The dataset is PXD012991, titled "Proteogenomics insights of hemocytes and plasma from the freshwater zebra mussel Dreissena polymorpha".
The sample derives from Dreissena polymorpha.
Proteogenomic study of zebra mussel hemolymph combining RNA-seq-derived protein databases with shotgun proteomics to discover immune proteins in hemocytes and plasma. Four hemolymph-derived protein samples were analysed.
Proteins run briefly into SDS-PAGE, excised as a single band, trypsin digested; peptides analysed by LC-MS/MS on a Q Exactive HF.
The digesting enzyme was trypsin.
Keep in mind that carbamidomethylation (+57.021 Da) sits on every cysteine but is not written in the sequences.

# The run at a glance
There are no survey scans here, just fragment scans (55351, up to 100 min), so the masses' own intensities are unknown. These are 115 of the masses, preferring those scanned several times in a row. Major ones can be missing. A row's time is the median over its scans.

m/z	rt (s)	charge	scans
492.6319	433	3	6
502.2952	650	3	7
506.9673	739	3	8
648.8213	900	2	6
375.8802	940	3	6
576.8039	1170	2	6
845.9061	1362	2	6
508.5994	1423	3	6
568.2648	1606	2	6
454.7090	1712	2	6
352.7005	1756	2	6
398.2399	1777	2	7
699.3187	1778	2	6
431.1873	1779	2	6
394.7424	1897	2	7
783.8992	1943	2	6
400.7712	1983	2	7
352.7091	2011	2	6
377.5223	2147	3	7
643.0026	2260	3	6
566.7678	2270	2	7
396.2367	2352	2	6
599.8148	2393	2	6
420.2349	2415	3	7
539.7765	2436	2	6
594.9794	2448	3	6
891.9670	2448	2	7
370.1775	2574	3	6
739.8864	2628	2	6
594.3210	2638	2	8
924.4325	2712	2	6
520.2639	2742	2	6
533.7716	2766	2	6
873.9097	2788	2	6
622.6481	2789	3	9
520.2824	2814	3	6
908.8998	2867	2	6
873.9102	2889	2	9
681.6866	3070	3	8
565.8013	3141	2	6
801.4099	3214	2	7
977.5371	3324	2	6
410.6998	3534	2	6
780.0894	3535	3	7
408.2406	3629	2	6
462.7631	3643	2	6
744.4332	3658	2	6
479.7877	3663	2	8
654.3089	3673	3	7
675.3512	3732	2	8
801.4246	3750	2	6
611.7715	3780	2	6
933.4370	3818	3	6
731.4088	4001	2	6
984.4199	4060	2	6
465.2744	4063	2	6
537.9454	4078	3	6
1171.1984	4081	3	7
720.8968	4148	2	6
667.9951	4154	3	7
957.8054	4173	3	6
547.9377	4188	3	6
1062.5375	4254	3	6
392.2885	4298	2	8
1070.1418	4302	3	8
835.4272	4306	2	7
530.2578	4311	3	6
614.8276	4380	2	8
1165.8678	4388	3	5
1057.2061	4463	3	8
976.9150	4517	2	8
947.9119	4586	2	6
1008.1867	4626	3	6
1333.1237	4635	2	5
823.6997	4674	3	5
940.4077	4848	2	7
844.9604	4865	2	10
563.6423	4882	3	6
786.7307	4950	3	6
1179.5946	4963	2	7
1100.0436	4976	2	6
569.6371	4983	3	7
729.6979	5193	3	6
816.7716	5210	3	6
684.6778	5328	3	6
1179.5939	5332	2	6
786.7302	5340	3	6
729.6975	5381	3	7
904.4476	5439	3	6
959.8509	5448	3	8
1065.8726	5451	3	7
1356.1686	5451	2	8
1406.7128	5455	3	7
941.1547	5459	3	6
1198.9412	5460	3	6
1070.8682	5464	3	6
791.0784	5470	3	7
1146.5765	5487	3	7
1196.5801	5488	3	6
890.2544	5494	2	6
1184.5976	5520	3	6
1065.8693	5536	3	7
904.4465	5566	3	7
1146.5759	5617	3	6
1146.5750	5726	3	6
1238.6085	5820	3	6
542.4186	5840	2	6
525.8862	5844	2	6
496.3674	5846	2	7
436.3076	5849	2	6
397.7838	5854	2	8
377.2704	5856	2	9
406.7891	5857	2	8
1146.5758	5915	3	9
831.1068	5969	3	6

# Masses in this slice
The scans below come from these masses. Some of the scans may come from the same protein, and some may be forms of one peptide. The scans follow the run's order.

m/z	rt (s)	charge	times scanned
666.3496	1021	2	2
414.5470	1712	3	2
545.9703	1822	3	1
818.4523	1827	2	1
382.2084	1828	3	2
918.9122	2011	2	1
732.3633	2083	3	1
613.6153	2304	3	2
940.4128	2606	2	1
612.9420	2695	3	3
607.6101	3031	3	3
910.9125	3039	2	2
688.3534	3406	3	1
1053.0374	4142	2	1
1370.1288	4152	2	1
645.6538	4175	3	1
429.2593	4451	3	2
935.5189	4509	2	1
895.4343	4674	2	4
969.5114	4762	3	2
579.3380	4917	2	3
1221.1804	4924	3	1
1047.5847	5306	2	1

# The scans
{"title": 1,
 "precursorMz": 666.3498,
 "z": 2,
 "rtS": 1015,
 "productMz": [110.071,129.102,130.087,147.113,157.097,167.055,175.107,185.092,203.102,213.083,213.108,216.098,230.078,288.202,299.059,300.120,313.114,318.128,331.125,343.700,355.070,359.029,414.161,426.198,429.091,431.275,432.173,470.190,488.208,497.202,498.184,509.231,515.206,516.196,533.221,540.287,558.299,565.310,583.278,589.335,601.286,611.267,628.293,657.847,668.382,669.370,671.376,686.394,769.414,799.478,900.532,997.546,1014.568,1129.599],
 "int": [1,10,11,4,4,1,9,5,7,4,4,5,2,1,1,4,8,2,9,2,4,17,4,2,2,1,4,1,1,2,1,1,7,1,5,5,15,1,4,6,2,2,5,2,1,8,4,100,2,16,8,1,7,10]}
Suggested sequence: TTDNTLPGTQRK
Certainty: secure, 99%
Could also be: none
Peak annotations: 147.113 = y1 +K, 431.275 = y3 +QR, 589.335 = y5 +GT, 686.394 = y6 +P, 343.700 = y6^2+, 799.478 = y7 +L, 900.532 = y8 +T, 1014.568 = y9 +N, 1129.599 = y10 +D, 203.102 = b2 +TT, 318.128 = b3 +D, 432.173 = b4 +N, 533.221 = b5 +T, 129.102 = y1-18, 130.087 = y1-17, 668.382 = y6-18, 669.370 = y6-17, 997.546 = y9-17, 185.092 = b2-18, 300.120 = b3-18, 414.161 = b4-18, 515.206 = b5-18, 516.196 = b5-17, 628.293 = b6-18, 175.107 = a2, 216.098 = internal NT, 230.078 = internal DN, 313.114 = internal TDN-18, 331.125 = internal TDN, 540.287 = internal PGTQR

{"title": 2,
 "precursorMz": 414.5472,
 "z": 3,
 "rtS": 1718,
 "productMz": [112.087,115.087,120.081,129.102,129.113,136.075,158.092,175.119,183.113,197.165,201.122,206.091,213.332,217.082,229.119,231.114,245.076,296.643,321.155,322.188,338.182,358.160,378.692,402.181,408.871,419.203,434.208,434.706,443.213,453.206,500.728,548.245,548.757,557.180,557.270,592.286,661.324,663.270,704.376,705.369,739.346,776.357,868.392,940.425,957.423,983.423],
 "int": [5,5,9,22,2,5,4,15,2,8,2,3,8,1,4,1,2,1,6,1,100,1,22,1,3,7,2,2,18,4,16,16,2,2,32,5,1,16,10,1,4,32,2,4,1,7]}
Suggested sequence: KLDEFRDYR
Certainty: secure, 99%
Could also be: none
Peak annotations: 175.119 = y1 +R, 338.182 = y2 +Y, 453.206 = y3 +D, 378.692 = y5^2+ +FR, 443.213 = y6^2+ +E, 500.728 = y7^2+ +D, 557.270 = y8^2+ +L, 158.092 = y1-17, 321.155 = y2-17, 592.286 = y4-17, 296.643 = y4-17^2+, 739.346 = y5-17, 868.392 = y6-17, 434.208 = y6-18^2+, 983.423 = y7-17, 548.757 = y8-17^2+, 408.871 = precursor-17^3+, 201.122 = internal LD-28, 217.082 = internal DE-28, 229.119 = internal LD, 245.076 = internal DE, 358.160 = internal LDE, 419.203 = internal FRD, 548.245 = internal DEFR, 112.087 = immonium R-17, 120.081 = immonium F, 129.113 = immonium R, 136.075 = immonium Y, 434.706 = y6-18^2+ 13C

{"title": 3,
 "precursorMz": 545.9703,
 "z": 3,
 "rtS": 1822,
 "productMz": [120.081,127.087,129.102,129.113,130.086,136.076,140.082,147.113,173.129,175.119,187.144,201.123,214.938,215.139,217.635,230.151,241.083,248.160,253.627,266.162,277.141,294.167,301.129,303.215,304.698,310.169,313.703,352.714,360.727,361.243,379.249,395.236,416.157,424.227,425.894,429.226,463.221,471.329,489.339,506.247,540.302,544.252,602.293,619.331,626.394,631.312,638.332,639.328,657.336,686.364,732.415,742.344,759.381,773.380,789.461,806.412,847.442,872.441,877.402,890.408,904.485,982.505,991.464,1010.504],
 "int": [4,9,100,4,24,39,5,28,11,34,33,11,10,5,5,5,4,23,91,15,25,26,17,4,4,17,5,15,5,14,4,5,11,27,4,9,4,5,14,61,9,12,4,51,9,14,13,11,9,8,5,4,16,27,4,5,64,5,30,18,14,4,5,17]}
Suggested sequence: HRPDLIDYHKLTK
Certainty: secure, 99%
Could also be: none
Peak annotations: 147.113 = y1 +K, 248.160 = y2 +T, 361.243 = y3 +L, 489.339 = y4 +K, 626.394 = y5 +H, 313.703 = y5^2+, 789.461 = y6 +Y, 395.236 = y6^2+, 904.485 = y7 +D, 294.167 = b2 +HR, 506.247 = b4 +PD, 253.627 = b4^2+, 619.331 = b5 +L, 310.169 = b5^2+, 732.415 = b6 +I, 847.442 = b7 +D, 424.227 = b7^2+, 1010.504 = b8 +Y, 638.332 = b10^2+ +HK, 129.102 = y1-18, 130.086 = y1-17, 230.151 = y2-18, 471.329 = y4-18, 304.698 = y5-18^2+, 277.141 = b2-17, 686.364 = b11-17^2+, 982.505 = a8, 187.144 = internal LT-28, 215.139 = internal LT, 266.162 = internal HK, 301.129 = internal YH, 416.157 = internal DYH, 429.226 = internal YHK, 544.252 = internal DYHK, 129.113 = immonium R, 136.076 = immonium Y

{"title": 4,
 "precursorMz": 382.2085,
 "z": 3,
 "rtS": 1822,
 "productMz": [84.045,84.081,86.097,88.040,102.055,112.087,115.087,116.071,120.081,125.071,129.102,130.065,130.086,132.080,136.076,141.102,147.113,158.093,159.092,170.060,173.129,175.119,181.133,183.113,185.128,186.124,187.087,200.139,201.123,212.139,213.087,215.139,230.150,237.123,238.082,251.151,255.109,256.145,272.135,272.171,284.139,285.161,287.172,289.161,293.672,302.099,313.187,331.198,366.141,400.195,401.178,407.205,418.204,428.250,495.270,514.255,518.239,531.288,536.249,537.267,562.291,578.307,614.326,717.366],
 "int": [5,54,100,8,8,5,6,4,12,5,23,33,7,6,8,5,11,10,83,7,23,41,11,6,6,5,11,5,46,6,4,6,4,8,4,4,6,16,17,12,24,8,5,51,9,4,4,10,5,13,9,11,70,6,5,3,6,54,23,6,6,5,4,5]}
Suggested sequence: KTTPWLENR
Certainty: secure, 99%
Could also be: none
Peak annotations: 175.119 = y1 +R, 289.161 = y2 +N, 418.204 = y3 +E, 531.288 = y4 +L, 717.366 = y5 +W, 230.150 = b2 +KT, 331.198 = b3 +T, 428.250 = b4 +P, 614.326 = b5 +W, 158.093 = y1-17, 272.135 = y2-17, 400.195 = y3-18, 401.178 = y3-17, 212.139 = b2-18, 313.187 = b3-18, 256.145 = internal PW-28, 284.139 = internal PW, 84.045 = immonium E-18, 84.081 = immonium K-17, 86.097 = immonium L/I, 102.055 = immonium E, 112.087 = immonium R-17, 159.092 = immonium W

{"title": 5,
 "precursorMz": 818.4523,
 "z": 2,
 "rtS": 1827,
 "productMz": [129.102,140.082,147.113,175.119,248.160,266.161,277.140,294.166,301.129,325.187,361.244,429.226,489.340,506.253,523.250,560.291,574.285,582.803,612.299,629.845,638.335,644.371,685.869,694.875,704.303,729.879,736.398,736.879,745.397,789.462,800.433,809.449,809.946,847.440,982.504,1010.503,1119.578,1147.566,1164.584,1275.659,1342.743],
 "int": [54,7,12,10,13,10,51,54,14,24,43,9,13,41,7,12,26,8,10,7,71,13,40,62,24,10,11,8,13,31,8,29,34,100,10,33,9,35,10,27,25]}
The same neutral mass as scan 3, in a different charge state and at about the same time. Recurring here: that scan's b7, b8, b10^2+, y1, y2, y3, y4 and y6.
Suggested sequence: HRPDLIDYHKLTK
Certainty: secure, 99%
Could also be: none
Peak annotations: 147.113 = y1 +K, 248.160 = y2 +T, 361.244 = y3 +L, 489.340 = y4 +K, 789.462 = y6 +YH, 1342.743 = y11, 294.166 = b2 +HR, 506.253 = b4 +PD, 847.440 = b7 +LID, 1010.503 = b8 +Y, 1147.566 = b9 +H, 574.285 = b9^2+, 1275.659 = b10 +K, 638.335 = b10^2+, 694.875 = b11^2+ +L, 745.397 = b12^2+ +T, 129.102 = y1-18, 277.140 = b2-17, 685.869 = b11-18^2+, 736.398 = b12-18^2+, 736.879 = b12-17^2+, 982.504 = a8, 809.449 = precursor-18^2+, 809.946 = precursor-17^2+, 266.161 = internal HK, 301.129 = internal YH, 429.226 = internal YHK

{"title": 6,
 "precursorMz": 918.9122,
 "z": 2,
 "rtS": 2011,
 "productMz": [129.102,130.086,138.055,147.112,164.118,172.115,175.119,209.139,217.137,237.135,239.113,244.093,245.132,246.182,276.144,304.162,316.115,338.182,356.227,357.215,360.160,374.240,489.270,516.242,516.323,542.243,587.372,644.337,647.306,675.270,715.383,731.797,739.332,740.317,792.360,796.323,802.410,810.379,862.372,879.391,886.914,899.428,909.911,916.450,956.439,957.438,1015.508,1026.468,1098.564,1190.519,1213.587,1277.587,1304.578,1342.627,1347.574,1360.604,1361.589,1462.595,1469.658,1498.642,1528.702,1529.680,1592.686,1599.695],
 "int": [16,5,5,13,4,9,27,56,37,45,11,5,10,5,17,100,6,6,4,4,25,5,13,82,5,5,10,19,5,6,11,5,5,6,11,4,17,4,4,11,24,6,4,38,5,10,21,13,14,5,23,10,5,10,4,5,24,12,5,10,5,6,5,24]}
Suggested sequence: MLDAEDM[+15.9949]VNSAKPDER
Certainty: secure, 99%
Could also be: none
Peak annotations: 175.119 = y1 +R, 304.162 = y2 +E, 516.242 = y4 +PD, 644.337 = y5 +K, 715.383 = y6 +A, 802.410 = y7 +S, 916.450 = y8 +N, 1015.508 = y9 +V, 1277.587 = y11 +DM[+15.9949], 739.332 = y13^2+ +AE, 1592.686 = y14 +D, 245.132 = b2 +ML, 360.160 = b3 +D, 675.270 = b6 +AED, 899.428 = y8-17, 1213.587 = y11-64, 1342.627 = y12-64, 1469.658 = b14-64, 217.137 = a2, 886.914 = precursor-64^2+, 909.911 = precursor-18^2+, 316.115 = internal DAE

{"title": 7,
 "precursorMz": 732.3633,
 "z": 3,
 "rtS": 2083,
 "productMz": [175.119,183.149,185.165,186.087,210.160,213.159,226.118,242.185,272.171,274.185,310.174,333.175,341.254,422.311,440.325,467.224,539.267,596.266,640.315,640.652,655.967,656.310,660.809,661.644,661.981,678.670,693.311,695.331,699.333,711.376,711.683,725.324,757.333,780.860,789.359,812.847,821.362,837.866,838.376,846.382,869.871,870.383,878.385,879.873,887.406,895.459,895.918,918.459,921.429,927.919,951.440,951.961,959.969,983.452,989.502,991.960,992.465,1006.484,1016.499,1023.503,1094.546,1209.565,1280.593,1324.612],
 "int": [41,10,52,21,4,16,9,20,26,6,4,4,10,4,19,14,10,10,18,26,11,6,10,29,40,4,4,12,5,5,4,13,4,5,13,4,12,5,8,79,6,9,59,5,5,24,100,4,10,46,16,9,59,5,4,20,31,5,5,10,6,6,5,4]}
Suggested sequence: VLKVNQENERLM[+15.9949]EEYER
Certainty: secure, 99%
Could also be: none
Peak annotations: 175.119 = y1 +R, 467.224 = y3 +YE, 596.266 = y4 +E, 757.333 = y11^2+, 821.362 = y12^2+ +Q, 878.385 = y13^2+ +N, 927.919 = y14^2+ +V, 991.960 = y15^2+ +K, 661.644 = y15^3+, 213.159 = b2 +VL, 341.254 = b3 +K, 440.325 = b4 +V, 921.429 = y7-64, 789.359 = y12-64^2+, 812.847 = y12-17^2+, 846.382 = y13-64^2+, 869.871 = y13-17^2+, 895.918 = y14-64^2+, 959.969 = y15-64^2+, 983.452 = y15-17^2+, 422.311 = b4-18, 185.165 = a2, 661.981 = y15^3+ 13C, 992.465 = y15^2+ 13C

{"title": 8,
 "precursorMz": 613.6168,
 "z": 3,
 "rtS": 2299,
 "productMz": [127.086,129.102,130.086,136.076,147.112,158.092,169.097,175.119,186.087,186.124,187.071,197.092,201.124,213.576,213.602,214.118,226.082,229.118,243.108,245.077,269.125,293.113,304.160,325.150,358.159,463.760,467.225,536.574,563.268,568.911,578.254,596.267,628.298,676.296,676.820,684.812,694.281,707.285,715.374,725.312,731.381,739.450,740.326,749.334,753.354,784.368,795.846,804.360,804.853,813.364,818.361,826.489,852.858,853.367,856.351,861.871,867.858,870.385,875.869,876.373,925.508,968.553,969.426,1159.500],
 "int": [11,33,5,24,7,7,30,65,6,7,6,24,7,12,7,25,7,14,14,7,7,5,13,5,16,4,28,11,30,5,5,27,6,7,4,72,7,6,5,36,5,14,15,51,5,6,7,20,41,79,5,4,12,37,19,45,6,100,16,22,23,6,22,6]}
Against scan 7, this peptide measures about 356.24 Da lighter. Shared peaks include scan 7's y1, y3 and y4.
Suggested sequence: VNQENERLMEEYER
Certainty: secure, 99%
Could also be: none
Peak annotations: 175.119 = y1 +R, 304.160 = y2 +E, 467.225 = y3 +Y, 596.267 = y4 +E, 725.312 = y5 +E, 856.351 = y6 +M, 969.426 = y7 +L, 563.268 = y8^2+ +R, 684.812 = y10^2+ +NE, 749.334 = y11^2+ +E, 813.364 = y12^2+ +Q, 870.385 = y13^2+ +N, 214.118 = b2 +VN, 158.092 = y1-17, 578.254 = y4-18, 676.296 = y10-17^2+, 740.326 = y11-18^2+, 804.360 = y12-18^2+, 804.853 = y12-17^2+, 861.871 = y13-17^2+, 197.092 = b2-17, 325.150 = b3-17, 186.124 = a2, 243.108 = internal NQ, 293.113 = internal EY, 136.076 = immonium Y

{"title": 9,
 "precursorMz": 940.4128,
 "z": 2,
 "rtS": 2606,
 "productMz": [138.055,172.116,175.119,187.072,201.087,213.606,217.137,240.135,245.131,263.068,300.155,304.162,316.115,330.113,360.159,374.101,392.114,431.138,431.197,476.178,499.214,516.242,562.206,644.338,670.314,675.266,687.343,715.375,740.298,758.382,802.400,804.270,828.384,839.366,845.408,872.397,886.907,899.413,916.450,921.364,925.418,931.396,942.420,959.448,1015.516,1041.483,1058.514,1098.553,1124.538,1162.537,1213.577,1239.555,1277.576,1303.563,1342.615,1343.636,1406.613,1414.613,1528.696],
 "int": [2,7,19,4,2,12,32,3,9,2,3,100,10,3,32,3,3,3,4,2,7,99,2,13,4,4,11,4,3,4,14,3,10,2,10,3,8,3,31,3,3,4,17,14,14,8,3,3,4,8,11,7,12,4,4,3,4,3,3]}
Relative to scan 6, the neutral mass is about 43.00 Da heavier. The peaks in common include scan 6's b2, b3, b6, y1, y2 and y4. Moved by the same mass: that scan's y5 to 687.343, y6 to 758.382, y7 to 845.408, y8 to 959.448, y9 to 1058.514.
Suggested sequence: MLDAEDM[+15.9949]VNSAK[+43.0058]PDER
Certainty: probable, 85%
Could also be: none
Peak annotations: 175.119 = y1 +R, 304.162 = y2 +E, 516.242 = y4 +PD, 687.343 = y5 +K[+43.0058], 758.382 = y6 +A, 845.408 = y7 +S, 959.448 = y8 +N, 1058.514 = y9 +V, 245.131 = b2 +ML, 360.159 = b3 +D, 431.197 = b4 +A, 675.266 = b6 +ED, 921.364 = b8 +M[+15.9949]V, 499.214 = y4-17, 670.314 = y5-17, 828.384 = y7-17, 942.420 = y8-17, 1041.483 = y9-17, 1303.563 = y11-17, 217.137 = a2, 931.396 = precursor-18^2+, 187.072 = internal DA, 201.087 = internal AE, 263.068 = internal DM[+15.9949], 300.155 = internal LDA, 316.115 = internal DAE, 374.101 = internal EDM[+15.9949]-18, 392.114 = internal EDM[+15.9949], 431.138 = internal DAED, 476.178 = internal DM[+15.9949]VN

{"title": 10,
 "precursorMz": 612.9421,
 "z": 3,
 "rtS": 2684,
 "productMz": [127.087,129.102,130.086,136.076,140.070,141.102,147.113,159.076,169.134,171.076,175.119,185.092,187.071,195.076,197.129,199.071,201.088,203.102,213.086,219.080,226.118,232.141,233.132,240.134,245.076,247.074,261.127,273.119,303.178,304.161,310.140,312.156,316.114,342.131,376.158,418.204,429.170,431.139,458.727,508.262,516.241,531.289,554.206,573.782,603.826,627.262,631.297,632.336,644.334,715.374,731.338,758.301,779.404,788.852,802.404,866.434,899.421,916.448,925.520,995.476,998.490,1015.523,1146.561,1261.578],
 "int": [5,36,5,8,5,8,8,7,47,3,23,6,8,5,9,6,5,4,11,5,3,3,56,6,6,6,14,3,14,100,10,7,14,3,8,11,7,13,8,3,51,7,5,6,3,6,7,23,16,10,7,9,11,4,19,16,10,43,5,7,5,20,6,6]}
The same neutral mass as scan 6, at another charge, but 11 min later. A modification may sit on another residue here, which would move the fragments between the two sites. Recurring here: scan 6's y1, y2, y4, y5, y6, y7, y8 and y9.
Suggested sequence: M[+15.9949]LDAEDMVNSAKPDER
Certainty: secure, 99%
Could also be: none
Peak annotations: 175.119 = y1 +R, 304.161 = y2 +E, 516.241 = y4 +PD, 644.334 = y5 +K, 715.374 = y6 +A, 802.404 = y7 +S, 916.448 = y8 +N, 458.727 = y8^2+, 1015.523 = y9 +V, 508.262 = y9^2+, 1146.561 = y10 +M, 573.782 = y10^2+, 1261.578 = y11 +D, 631.297 = y11^2+, 731.338 = y13^2+ +AE, 788.852 = y14^2+ +D, 261.127 = b2 +M[+15.9949]L, 376.158 = b3 +D, 899.421 = y8-17, 998.490 = y9-17, 197.129 = b2-64, 312.156 = b3-64, 627.262 = b6-64, 758.301 = b7-64, 233.132 = a2, 159.076 = internal SA, 185.092 = internal PD-28, 187.071 = internal DA, 201.088 = internal AE, 213.086 = internal PD, 219.080 = internal DM-28, 245.076 = internal ED, 247.074 = internal DM, 273.119 = internal NSA, 316.114 = internal DAE, 342.131 = internal PDE, 431.139 = internal DAED

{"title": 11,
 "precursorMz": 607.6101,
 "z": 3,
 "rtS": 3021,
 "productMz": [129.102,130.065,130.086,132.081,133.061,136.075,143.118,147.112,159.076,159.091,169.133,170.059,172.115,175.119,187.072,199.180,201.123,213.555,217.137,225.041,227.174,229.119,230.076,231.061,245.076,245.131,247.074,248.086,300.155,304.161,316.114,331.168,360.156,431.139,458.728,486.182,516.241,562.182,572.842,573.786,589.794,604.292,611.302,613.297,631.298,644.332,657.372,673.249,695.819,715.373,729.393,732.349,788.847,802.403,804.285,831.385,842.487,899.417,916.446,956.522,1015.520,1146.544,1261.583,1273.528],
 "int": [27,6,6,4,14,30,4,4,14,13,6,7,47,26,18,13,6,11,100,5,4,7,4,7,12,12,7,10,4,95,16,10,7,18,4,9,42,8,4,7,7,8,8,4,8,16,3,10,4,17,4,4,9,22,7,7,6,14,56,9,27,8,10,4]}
Against scan 10, the neutral mass is about 16.00 Da lighter. The peaks in common include that scan's y8, y8^2+, y9, y10, y10^2+, y11, y11^2+ and y14^2+. Shifted by that mass: that scan's b2 to 245.131, b3 to 360.156.
Suggested sequence: MLDAEDMVNSAKPDER
Certainty: secure, 99%
Could also be: none
Peak annotations: 175.119 = y1 +R, 304.161 = y2 +E, 516.241 = y4 +PD, 644.332 = y5 +K, 715.373 = y6 +A, 802.403 = y7 +S, 916.446 = y8 +N, 458.728 = y8^2+, 1015.520 = y9 +V, 1146.544 = y10 +M, 573.786 = y10^2+, 1261.583 = y11 +D, 631.298 = y11^2+, 695.819 = y12^2+ +E, 788.847 = y14^2+ +DA, 245.131 = b2 +ML, 360.156 = b3 +D, 899.417 = y8-17, 217.137 = a2, 159.076 = internal SA, 187.072 = internal DA, 201.123 = internal LD-28, 229.119 = internal LD, 245.076 = internal ED, 247.074 = internal DM, 300.155 = internal LDA, 316.114 = internal DAE, 431.139 = internal DAED

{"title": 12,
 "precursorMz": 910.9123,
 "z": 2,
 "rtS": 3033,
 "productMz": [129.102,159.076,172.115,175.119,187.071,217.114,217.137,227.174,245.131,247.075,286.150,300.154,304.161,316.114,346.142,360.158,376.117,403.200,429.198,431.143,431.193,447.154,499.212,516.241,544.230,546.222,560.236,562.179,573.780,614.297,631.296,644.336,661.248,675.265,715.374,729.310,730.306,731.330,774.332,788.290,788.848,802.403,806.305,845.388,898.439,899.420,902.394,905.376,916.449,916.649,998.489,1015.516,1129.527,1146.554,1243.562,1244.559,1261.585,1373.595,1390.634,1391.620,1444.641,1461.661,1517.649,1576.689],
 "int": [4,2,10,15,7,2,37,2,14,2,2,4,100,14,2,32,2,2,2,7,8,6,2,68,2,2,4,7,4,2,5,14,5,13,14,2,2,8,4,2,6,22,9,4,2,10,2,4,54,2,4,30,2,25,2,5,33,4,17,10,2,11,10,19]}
The same neutral mass as scan 11, at another charge and at about the same time. The peaks in common include scan 11's y7, y8, y9, y10, y10^2+, y11, y11^2+ and y14^2+.
Suggested sequence: MLDAEDMVNSAKPDER
Certainty: secure, 99%
Could also be: none
Peak annotations: 175.119 = y1 +R, 304.161 = y2 +E, 516.241 = y4 +PD, 644.336 = y5 +K, 715.374 = y6 +A, 802.403 = y7 +S, 916.449 = y8 +N, 1015.516 = y9 +V, 1146.554 = y10 +M, 573.780 = y10^2+, 1261.585 = y11 +D, 631.296 = y11^2+, 1390.634 = y12 +E, 1461.661 = y13 +A, 731.330 = y13^2+, 1576.689 = y14 +D, 788.848 = y14^2+, 845.388 = y15^2+ +L, 245.131 = b2 +ML, 360.158 = b3 +D, 431.193 = b4 +A, 560.236 = b5 +E, 675.265 = b6 +D, 806.305 = b7 +M, 905.376 = b8 +V, 1517.649 = b14, 286.150 = y2-18, 499.212 = y4-17, 898.439 = y8-18, 899.420 = y8-17, 998.489 = y9-17, 1129.527 = y10-17, 1243.562 = y11-18, 1244.559 = y11-17, 1373.595 = y12-17, 1444.641 = y13-17, 788.290 = b7-18, 217.137 = a2, 403.200 = a4, 902.394 = precursor-17^2+, 159.076 = internal SA, 187.071 = internal DA, 247.075 = internal DM, 300.154 = internal LDA, 316.114 = internal DAE, 346.142 = internal DMV, 376.117 = internal EDM, 429.198 = internal LDAE, 431.143 = internal DAED, 447.154 = internal AEDM

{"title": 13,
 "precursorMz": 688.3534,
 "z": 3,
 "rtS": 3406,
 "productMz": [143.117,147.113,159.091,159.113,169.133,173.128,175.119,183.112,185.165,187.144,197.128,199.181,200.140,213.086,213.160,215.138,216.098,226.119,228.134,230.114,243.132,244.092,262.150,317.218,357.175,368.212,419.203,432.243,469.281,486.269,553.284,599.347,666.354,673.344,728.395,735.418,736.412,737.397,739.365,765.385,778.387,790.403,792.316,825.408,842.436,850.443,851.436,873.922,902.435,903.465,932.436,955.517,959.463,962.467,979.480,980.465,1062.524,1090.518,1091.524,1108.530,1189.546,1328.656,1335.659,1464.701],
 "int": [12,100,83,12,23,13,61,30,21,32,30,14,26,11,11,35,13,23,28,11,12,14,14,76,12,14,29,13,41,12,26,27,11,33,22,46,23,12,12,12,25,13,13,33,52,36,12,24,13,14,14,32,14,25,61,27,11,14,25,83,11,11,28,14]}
Suggested sequence: KAGTQIENIEEDFRN[+0.9840]GLK
Certainty: secure, 99%
Could also be: none
Peak annotations: 147.113 = y1 +K, 317.218 = y3 +GL, 159.113 = y3^2+, 432.243 = y4 +N[+0.9840], 735.418 = y6 +FR, 368.212 = y6^2+, 850.443 = y7 +D, 979.480 = y8 +E, 1108.530 = y9 +E, 1335.659 = y11 +NI, 1464.701 = y12 +E, 200.140 = b2 +KA, 486.269 = b5 +GTQ, 599.347 = b6 +I, 728.395 = b7 +E, 842.436 = b8 +N, 955.517 = b9 +I, 873.922 = b15^2+, 902.435 = b16^2+ +G, 962.467 = y8-17, 1090.518 = y9-18, 959.463 = y17-17^2+, 183.112 = b2-17, 825.408 = b8-17, 215.138 = internal IE-28, 216.098 = internal EN-28, 228.134 = internal NI, 230.114 = internal TQ, 243.132 = internal IE, 244.092 = internal EN, 357.175 = internal IEN, 419.203 = internal DFR

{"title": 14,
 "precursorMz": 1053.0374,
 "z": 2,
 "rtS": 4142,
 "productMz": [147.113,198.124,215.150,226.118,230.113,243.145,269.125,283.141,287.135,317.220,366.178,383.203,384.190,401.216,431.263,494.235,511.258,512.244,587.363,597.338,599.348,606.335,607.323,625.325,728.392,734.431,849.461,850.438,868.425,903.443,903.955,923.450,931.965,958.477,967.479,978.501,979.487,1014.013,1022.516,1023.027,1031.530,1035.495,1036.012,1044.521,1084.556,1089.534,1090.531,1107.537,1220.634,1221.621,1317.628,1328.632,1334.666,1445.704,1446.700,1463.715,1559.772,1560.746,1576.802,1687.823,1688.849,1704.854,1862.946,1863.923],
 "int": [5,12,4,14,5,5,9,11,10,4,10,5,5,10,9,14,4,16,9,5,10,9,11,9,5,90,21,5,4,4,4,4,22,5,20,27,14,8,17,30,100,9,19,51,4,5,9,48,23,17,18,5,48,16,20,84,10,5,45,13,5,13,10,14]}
Suggested sequence: [+43.0058]-KAGTQIENIEEDFRNGLK
Certainty: uncertain, 45%
Could also be: K[+43.0058]AGTQIENIEEDFRNGLK, uncertain, 45%
Peak annotations for the first candidate: 147.113 = y1 +K, 317.220 = y3 +GL, 431.263 = y4 +N, 587.363 = y5 +R, 734.431 = y6 +F, 849.461 = y7 +D, 978.501 = y8 +E, 1107.537 = y9 +E, 1220.634 = y10 +I, 1334.666 = y11 +N, 1463.715 = y12 +E, 1576.802 = y13 +I, 1704.854 = y14 +Q, 903.443 = y15^2+ +T, 1862.946 = y16 +G, 931.965 = y16^2+, 967.479 = y17^2+ +A, 243.145 = b2 +[+43.0058]-KA, 401.216 = b4 +GT, 923.450 = b16^2+, 1089.534 = y9-18, 1090.531 = y9-17, 1317.628 = y11-17, 1445.704 = y12-18, 1446.700 = y12-17, 1559.772 = y13-17, 1687.823 = y14-17, 958.477 = y17-18^2+, 226.118 = b2-17, 283.141 = b3-17, 383.203 = b4-18, 384.190 = b4-17, 511.258 = b5-18, 512.244 = b5-17, 625.325 = b6-17, 868.425 = b8-17, 215.150 = a2, 1044.521 = precursor-17^2+, 230.113 = internal TQ, 269.125 = internal GTQ-18, 287.135 = internal GTQ

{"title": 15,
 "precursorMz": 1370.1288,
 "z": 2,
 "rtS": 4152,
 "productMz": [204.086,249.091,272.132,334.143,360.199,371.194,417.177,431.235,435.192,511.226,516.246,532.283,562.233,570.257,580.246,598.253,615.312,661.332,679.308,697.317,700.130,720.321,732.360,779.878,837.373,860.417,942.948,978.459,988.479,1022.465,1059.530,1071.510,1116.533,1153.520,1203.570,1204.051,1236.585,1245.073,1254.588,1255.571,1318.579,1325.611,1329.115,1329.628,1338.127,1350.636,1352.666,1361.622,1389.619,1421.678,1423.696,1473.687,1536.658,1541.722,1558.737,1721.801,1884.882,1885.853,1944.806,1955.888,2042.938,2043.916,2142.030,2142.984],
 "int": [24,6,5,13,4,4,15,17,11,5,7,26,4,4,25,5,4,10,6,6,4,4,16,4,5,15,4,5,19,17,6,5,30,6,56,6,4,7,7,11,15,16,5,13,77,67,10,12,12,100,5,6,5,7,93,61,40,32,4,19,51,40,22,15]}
Suggested sequence: SVM[+15.9949]TYVSAYYHAFSGAQQAETAANR
Certainty: secure, 99%
Could also be: none
Peak annotations: 360.199 = y3 +ANR, 431.235 = y4 +A, 532.283 = y5 +T, 661.332 = y6 +E, 732.360 = y7 +A, 860.417 = y8 +Q, 988.479 = y9 +Q, 1059.530 = y10 +A, 1116.533 = y11 +G, 1203.570 = y12 +S, 1350.636 = y13 +F, 1421.678 = y14 +A, 1558.737 = y15 +H, 779.878 = y15^2+, 1721.801 = y16 +Y, 1884.882 = y17 +Y, 942.948 = y17^2+, 1955.888 = y18 +A, 978.459 = y18^2+, 2042.938 = y19 +S, 2142.030 = y20 +V, 1071.510 = y20^2+, 334.143 = b3 +SVM[+15.9949], 435.192 = b4 +T, 598.253 = b5 +Y, 697.317 = b6 +V, 1318.579 = b11, 1389.619 = b12 +A, 1536.658 = b13 +F, 272.132 = y2-17, 1541.722 = y15-17, 371.194 = b4-64, 417.177 = b4-18, 580.246 = b5-18, 679.308 = b6-18, 837.373 = b8-18, 1254.588 = b11-64, 1325.611 = b12-64, 570.257 = a5, 1338.127 = precursor-64^2+, 1361.622 = precursor-17^2+, 249.091 = internal M[+15.9949]T, 511.226 = internal VM[+15.9949]TY

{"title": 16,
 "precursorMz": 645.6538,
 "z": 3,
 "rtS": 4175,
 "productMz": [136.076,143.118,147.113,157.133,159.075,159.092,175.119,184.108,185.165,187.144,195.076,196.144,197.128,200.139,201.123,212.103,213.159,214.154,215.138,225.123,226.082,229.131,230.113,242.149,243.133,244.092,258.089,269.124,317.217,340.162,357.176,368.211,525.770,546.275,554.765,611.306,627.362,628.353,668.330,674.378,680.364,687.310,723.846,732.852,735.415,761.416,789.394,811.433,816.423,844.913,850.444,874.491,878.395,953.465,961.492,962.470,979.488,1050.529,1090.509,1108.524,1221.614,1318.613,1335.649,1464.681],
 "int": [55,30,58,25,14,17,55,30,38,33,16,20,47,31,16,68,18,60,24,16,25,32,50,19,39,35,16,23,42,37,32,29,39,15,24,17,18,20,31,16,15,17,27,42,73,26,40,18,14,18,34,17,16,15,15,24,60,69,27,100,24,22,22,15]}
Compared with scan 13, the neutral mass is about 128.10 Da lighter. Shared peaks include that scan's y3, y6, y6^2+, y7, y8, y9, y11 and y12.
Suggested sequence: AGTQIENIEEDFRN[+0.9840]GLK
Certainty: secure, 98%
Could also be: none
Peak annotations: 147.113 = y1 +K, 317.217 = y3 +GL, 735.415 = y6 +FRN[+0.9840], 368.211 = y6^2+, 850.444 = y7 +D, 979.488 = y8 +E, 1108.524 = y9 +E, 554.765 = y9^2+, 1221.614 = y10 +I, 611.306 = y10^2+, 1335.649 = y11 +N, 668.330 = y11^2+, 1464.681 = y12 +E, 732.852 = y12^2+, 789.394 = y13^2+ +I, 230.113 = b3 +AGT, 962.470 = y8-17, 1090.509 = y9-18, 1318.613 = y11-17, 723.846 = y12-18^2+, 844.913 = y14-17^2+, 212.103 = b3-18, 340.162 = b4-18, 159.075 = internal GT, 214.154 = internal QI-28, 215.138 = internal IE-28, 225.123 = internal IE-18, 226.082 = internal EN-18, 242.149 = internal QI, 243.133 = internal IE, 244.092 = internal EN, 357.176 = internal IEN

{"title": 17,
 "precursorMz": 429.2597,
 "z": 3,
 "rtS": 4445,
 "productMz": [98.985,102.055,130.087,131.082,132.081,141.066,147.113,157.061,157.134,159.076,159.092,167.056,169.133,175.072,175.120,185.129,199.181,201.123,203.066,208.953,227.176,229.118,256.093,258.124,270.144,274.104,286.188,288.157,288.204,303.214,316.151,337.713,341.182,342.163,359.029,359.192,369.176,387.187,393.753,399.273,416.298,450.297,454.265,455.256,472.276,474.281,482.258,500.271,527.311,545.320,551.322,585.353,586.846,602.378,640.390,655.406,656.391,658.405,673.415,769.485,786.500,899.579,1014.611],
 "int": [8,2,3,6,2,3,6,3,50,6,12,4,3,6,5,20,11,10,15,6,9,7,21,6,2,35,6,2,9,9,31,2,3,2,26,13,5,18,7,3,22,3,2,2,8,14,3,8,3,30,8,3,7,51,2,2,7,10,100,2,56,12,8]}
Suggested sequence: LASDLLAWIRK
Certainty: secure, 99%
Could also be: none
Peak annotations: 147.113 = y1 +K, 303.214 = y2 +R, 416.298 = y3 +I, 602.378 = y4 +W, 673.415 = y5 +A, 786.500 = y6 +L, 393.753 = y6^2+, 899.579 = y7 +L, 450.297 = y7^2+, 1014.611 = y8 +D, 551.322 = y9^2+ +S, 586.846 = y10^2+ +A, 185.129 = b2 +LA, 387.187 = b4 +SD, 500.271 = b5 +L, 130.087 = y1-17, 286.188 = y2-17, 399.273 = y3-17, 585.353 = y4-17, 656.391 = y5-17, 369.176 = b4-18, 482.258 = b5-18, 157.134 = a2, 359.192 = a4, 472.276 = a5, 131.082 = internal AS-28, 141.066 = internal AS-18, 159.076 = internal AS, 175.072 = internal SD-28, 199.181 = internal LL-28, 201.123 = internal DL-28, 203.066 = internal SD, 227.176 = internal LL, 229.118 = internal DL, 256.093 = internal ASD-18, 258.124 = internal AW, 274.104 = internal ASD, 316.151 = internal SDL, 527.311 = internal AWIR, 159.092 = immonium W

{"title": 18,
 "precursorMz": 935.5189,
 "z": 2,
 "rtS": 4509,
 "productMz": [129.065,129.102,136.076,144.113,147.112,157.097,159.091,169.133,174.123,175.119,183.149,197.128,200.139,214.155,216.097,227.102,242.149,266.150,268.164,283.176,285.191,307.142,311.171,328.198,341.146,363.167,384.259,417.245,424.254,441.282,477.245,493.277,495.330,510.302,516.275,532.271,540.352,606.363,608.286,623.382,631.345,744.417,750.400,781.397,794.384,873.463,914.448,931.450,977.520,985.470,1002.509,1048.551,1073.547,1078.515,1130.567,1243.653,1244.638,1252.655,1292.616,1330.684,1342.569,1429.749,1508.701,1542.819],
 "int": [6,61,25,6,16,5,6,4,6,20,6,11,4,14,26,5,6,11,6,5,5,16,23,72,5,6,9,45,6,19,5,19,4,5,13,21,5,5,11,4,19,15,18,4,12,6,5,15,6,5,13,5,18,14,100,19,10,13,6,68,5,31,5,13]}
Suggested sequence: GVK[+43.0058]LVSIGAEEIVDGNVK
Certainty: probable, 90%
Could also be: none
Peak annotations: 147.112 = y1 +K, 417.245 = y4 +GNV, 532.271 = y5 +D, 631.345 = y6 +V, 744.417 = y7 +I, 873.463 = y8 +E, 1002.509 = y9 +E, 1073.547 = y10 +A, 1130.567 = y11 +G, 1243.653 = y12 +I, 1330.684 = y13 +S, 1429.749 = y14 +V, 1542.819 = y15 +L, 157.097 = b2 +GV, 328.198 = b3 +K[+43.0058], 441.282 = b4 +L, 540.352 = b5 +V, 311.171 = b3-17, 424.254 = b4-17, 129.102 = a2, 129.065 = internal GA, 242.149 = internal IGA, 285.191 = internal K[+43.0058]L, 384.259 = internal VK[+43.0058]L

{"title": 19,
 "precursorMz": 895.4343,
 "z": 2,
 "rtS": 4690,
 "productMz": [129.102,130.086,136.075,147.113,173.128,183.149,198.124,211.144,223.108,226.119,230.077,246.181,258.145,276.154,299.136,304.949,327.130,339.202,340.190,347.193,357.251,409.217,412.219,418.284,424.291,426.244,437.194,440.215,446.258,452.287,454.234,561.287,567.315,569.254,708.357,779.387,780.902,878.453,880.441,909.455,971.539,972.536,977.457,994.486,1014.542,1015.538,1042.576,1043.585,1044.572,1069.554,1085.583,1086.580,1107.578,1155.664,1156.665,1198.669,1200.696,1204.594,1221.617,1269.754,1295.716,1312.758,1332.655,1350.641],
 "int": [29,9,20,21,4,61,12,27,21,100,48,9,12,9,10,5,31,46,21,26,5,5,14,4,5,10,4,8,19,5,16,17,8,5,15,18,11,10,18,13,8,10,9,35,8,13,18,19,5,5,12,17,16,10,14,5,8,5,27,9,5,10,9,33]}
Suggested sequence: DNPIENLNTAFDVAEK
Certainty: secure, 99%
Could also be: none
Peak annotations: 147.113 = y1 +K, 276.154 = y2 +E, 347.193 = y3 +A, 446.258 = y4 +V, 561.287 = y5 +D, 708.357 = y6 +F, 779.387 = y7 +A, 880.441 = y8 +T, 994.486 = y9 +N, 1107.578 = y10 +L, 1221.617 = y11 +N, 1350.641 = y12 +E, 780.902 = y14^2+ +PI, 230.077 = b2 +DN, 327.130 = b3 +P, 440.215 = b4 +I, 569.254 = b5 +E, 129.102 = y1-18, 130.086 = y1-17, 258.145 = y2-18, 977.457 = y9-17, 1204.594 = y11-17, 1332.655 = y12-18, 299.136 = a3, 412.219 = a4, 567.315 = internal PIENL

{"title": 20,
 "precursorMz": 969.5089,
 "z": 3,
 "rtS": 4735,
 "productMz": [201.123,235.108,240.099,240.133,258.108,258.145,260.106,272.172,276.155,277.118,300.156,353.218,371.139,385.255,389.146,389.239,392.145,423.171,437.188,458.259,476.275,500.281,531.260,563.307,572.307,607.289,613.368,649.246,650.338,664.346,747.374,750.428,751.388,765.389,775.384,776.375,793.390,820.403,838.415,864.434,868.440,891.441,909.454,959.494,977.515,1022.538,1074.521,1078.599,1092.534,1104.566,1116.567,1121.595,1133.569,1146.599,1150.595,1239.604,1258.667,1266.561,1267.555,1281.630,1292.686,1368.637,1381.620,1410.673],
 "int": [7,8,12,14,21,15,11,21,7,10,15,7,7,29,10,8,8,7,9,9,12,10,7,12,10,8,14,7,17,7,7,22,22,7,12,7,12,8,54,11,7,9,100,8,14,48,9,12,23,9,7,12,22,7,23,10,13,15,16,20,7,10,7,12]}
Suggested sequence: [+43.0058]-LTKDNPIENLNTAFDVAEKHLDIPR
Certainty: outside chance, 20%
Could also be: LTK[+43.0058]DNPIENLNTAFDVAEKHLDIPR, outside chance, 10%
Peak annotations for the first candidate: 272.172 = y2 +PR, 385.255 = y3 +I, 500.281 = y4 +D, 613.368 = y5 +L, 750.428 = y6 +H, 1078.599 = y9 +AEK, 1292.686 = y11 +DV, 1146.599 = y20^2+, 258.145 = b2 +[+43.0058]-LT, 240.133 = b2-18

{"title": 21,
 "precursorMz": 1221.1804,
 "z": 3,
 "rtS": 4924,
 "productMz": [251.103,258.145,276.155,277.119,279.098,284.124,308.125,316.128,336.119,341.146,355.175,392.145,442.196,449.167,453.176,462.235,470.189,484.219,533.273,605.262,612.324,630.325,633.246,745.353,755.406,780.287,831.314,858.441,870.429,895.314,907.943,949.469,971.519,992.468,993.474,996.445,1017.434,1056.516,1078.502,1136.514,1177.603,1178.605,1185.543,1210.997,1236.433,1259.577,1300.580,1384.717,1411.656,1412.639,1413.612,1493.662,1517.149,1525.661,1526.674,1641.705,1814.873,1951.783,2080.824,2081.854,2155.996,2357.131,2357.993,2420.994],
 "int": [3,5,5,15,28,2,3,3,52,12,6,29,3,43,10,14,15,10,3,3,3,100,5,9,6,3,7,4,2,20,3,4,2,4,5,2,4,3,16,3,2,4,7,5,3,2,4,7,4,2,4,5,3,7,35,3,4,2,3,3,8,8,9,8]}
Suggested sequence: [+42.0106]-AYDGYPQDEYM[+15.9949]DPEDEWDREQLLDPAWEK
Certainty: secure, 99%
Could also be: none
Peak annotations: 276.155 = y2 +EK, 462.235 = y3 +W, 533.273 = y4 +A, 630.325 = y5 +P, 745.353 = y6 +D, 858.441 = y7 +L, 971.519 = y8 +L, 1384.717 = y11 +REQ, 1814.873 = y14 +EWD, 907.943 = y14^2+, 2155.996 = y17 +PED, 1078.502 = y17^2+, 1525.661 = y24^2+, 277.119 = b2 +[+42.0106]-AY, 392.145 = b3 +D, 449.167 = b4 +G, 258.145 = y2-18, 1493.662 = y24-64^2+, 1517.149 = y24-17^2+, 251.103 = internal YD-28, 279.098 = internal YD, 284.124 = internal DPA, 316.128 = internal EW, 336.119 = internal YDG, 341.146 = internal PQD, 355.175 = internal PAW, 470.189 = internal PQDE, 484.219 = internal PAWE, 780.287 = internal PQDEYM[+15.9949]

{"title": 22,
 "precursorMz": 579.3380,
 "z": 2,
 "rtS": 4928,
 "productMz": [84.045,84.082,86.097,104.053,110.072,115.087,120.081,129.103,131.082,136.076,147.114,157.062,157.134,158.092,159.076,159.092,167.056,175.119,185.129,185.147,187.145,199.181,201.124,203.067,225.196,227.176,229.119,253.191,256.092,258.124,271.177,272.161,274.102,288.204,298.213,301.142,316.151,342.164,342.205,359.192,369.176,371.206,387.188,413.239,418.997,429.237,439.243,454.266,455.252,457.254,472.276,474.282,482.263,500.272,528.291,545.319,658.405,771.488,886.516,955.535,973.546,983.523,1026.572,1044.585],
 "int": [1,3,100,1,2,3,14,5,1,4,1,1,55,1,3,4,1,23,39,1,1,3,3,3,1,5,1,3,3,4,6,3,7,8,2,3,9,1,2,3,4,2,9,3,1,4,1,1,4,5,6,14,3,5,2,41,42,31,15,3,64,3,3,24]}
Compared with scan 17, this peptide measures about 128.10 Da lighter. The peaks in common include that scan's b2, b4 and b5. Shifted by that mass: scan 17's y2 to 175.119 (y1 here), y3 to 288.204 (y2 here), y4 to 474.282 (y3 here), y5 to 545.319 (y4 here), y6 to 658.405 (y5 here).
Suggested sequence: LASDLLAWIR
Certainty: secure, 99%
Could also be: none
Peak annotations: 175.119 = y1 +R, 288.204 = y2 +I, 474.282 = y3 +W, 545.319 = y4 +A, 658.405 = y5 +L, 771.488 = y6 +L, 886.516 = y7 +D, 973.546 = y8 +S, 1044.585 = y9 +A, 185.129 = b2 +LA, 272.161 = b3 +S, 387.188 = b4 +D, 500.272 = b5 +L, 158.092 = y1-17, 271.177 = y2-17, 457.254 = y3-17, 528.291 = y4-17, 955.535 = y8-18, 1026.572 = y9-18, 369.176 = b4-18, 482.263 = b5-18, 157.134 = a2, 359.192 = a4, 472.276 = a5, 131.082 = internal AS-28, 159.076 = internal AS, 199.181 = internal LL-28, 201.124 = internal DL-28, 203.067 = internal SD, 227.176 = internal LL, 229.119 = internal DL, 256.092 = internal ASD-18, 258.124 = internal AW, 274.102 = internal ASD, 298.213 = internal LLA, 316.151 = internal SDL, 342.205 = internal DLL, 371.206 = internal LAW, 413.239 = internal DLLA, 429.237 = internal SDLL, 86.097 = immonium L/I, 159.092 = immonium W

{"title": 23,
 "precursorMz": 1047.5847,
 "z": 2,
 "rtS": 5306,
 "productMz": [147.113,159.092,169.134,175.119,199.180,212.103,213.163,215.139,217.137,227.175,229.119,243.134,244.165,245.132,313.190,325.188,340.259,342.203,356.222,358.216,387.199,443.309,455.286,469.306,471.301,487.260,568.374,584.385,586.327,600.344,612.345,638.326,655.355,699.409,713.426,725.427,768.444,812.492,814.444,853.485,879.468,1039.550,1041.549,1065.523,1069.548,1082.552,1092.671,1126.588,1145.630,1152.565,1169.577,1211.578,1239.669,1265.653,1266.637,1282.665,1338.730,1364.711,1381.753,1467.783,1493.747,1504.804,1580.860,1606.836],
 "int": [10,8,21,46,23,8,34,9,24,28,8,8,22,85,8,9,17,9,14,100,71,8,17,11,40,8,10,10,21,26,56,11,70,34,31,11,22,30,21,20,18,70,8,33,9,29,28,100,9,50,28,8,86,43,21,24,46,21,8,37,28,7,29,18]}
Suggested sequence: LMLLLEVISGEQLPK[+43.0058]PDR
Certainty: probable, 85%
Could also be: none
Peak annotations: 175.119 = y1 +R, 387.199 = y3 +PD, 655.355 = y5 +PK[+43.0058], 768.444 = y6 +L, 1082.552 = y9 +GEQ, 1169.577 = y10 +S, 1282.665 = y11 +I, 1381.753 = y12 +V, 245.132 = b2 +LM, 358.216 = b3 +L, 471.301 = b4 +L, 584.385 = b5 +L, 713.426 = b6 +E, 812.492 = b7 +V, 638.326 = y5-17, 879.468 = y7-17, 1065.523 = y9-17, 1152.565 = y10-17, 1265.653 = y11-17, 1364.711 = y12-17, 1493.747 = y13-17, 1606.836 = y14-17, 217.137 = a2, 443.309 = a4, 199.180 = internal LL-28, 215.139 = internal LE-28, 227.175 = internal LL, 229.119 = internal EV, 243.134 = internal LE, 340.259 = internal LLL, 342.203 = internal LEV, 455.286 = internal LLEV

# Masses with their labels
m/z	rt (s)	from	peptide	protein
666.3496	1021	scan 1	TTDNTLPGTQRK	F-actin cross-linking protein (A0A9D4KXE1)
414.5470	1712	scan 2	KLDEFRDYR	F-actin cross-linking protein (A0A9D4KXE1)
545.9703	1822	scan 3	HRPDLIDYHKLTK	F-actin cross-linking protein (A0A9D4KXE1)
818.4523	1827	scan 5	HRPDLIDYHKLTK	F-actin cross-linking protein (A0A9D4KXE1)
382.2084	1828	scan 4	KTTPWLENR	F-actin cross-linking protein (A0A9D4KXE1)
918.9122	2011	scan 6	MLDAEDM[+15.9949]VNSAKPDER	F-actin cross-linking protein (A0A9D4KXE1)
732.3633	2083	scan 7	VLKVNQENERLM[+15.9949]EEYER	F-actin cross-linking protein (A0A9D4KXE1)
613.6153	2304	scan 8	VNQENERLMEEYER	F-actin cross-linking protein (A0A9D4KXE1)
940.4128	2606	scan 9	MLDAEDM[+15.9949]VNSAK[+43.0058]PDER	F-actin cross-linking protein (A0A9D4KXE1)
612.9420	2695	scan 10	M[+15.9949]LDAEDMVNSAKPDER	F-actin cross-linking protein (A0A9D4KXE1)
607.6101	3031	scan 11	MLDAEDMVNSAKPDER	F-actin cross-linking protein (A0A9D4KXE1)
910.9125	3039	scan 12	MLDAEDMVNSAKPDER	F-actin cross-linking protein (A0A9D4KXE1)
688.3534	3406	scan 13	KAGTQIENIEEDFRN[+0.9840]GLK	F-actin cross-linking protein (A0A9D4KXE1)
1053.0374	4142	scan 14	[+43.0058]-KAGTQIENIEEDFRNGLK (site uncertain)	F-actin cross-linking protein (A0A9D4KXE1)
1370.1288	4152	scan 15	SVM[+15.9949]TYVSAYYHAFSGAQQAETAANR	F-actin cross-linking protein (A0A9D4KXE1)
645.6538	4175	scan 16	AGTQIENIEEDFRN[+0.9840]GLK	F-actin cross-linking protein (A0A9D4KXE1)
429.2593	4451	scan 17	LASDLLAWIRK	F-actin cross-linking protein (A0A9D4KXE1)
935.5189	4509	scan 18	GVK[+43.0058]LVSIGAEEIVDGNVK	F-actin cross-linking protein (A0A9D4KXE1)
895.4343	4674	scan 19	DNPIENLNTAFDVAEK	F-actin cross-linking protein (A0A9D4KXE1)
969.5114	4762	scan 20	[+43.0058]-LTKDNPIENLNTAFDVAEKHLDIPR (only a guess)	F-actin cross-linking protein (A0A9D4KXE1), if the peptide is right
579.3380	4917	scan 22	LASDLLAWIR	F-actin cross-linking protein (A0A9D4KXE1)
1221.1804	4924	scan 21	[+42.0106]-AYDGYPQDEYM[+15.9949]DPEDEWDREQLLDPAWEK	F-actin cross-linking protein (A0A9D4KXE1)
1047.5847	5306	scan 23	LMLLLEVISGEQLPK[+43.0058]PDR	F-actin cross-linking protein (A0A9D4KXE1)

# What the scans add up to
- Scans 1, 2, 3, 4, 5, 6, 7, 8, 9, 10, 11, 12, 13, 14, 15, 16, 17, 18, 19, 21, 22 and 23: 16 peptides of F-actin cross-linking protein (DPMN_090261, A0A9D4KXE1). These scans cover residues 2-30, 46-81, 103-120, 185-213, 220-260 and 264-319 of its 927 residues. Scan 20 may belong here too.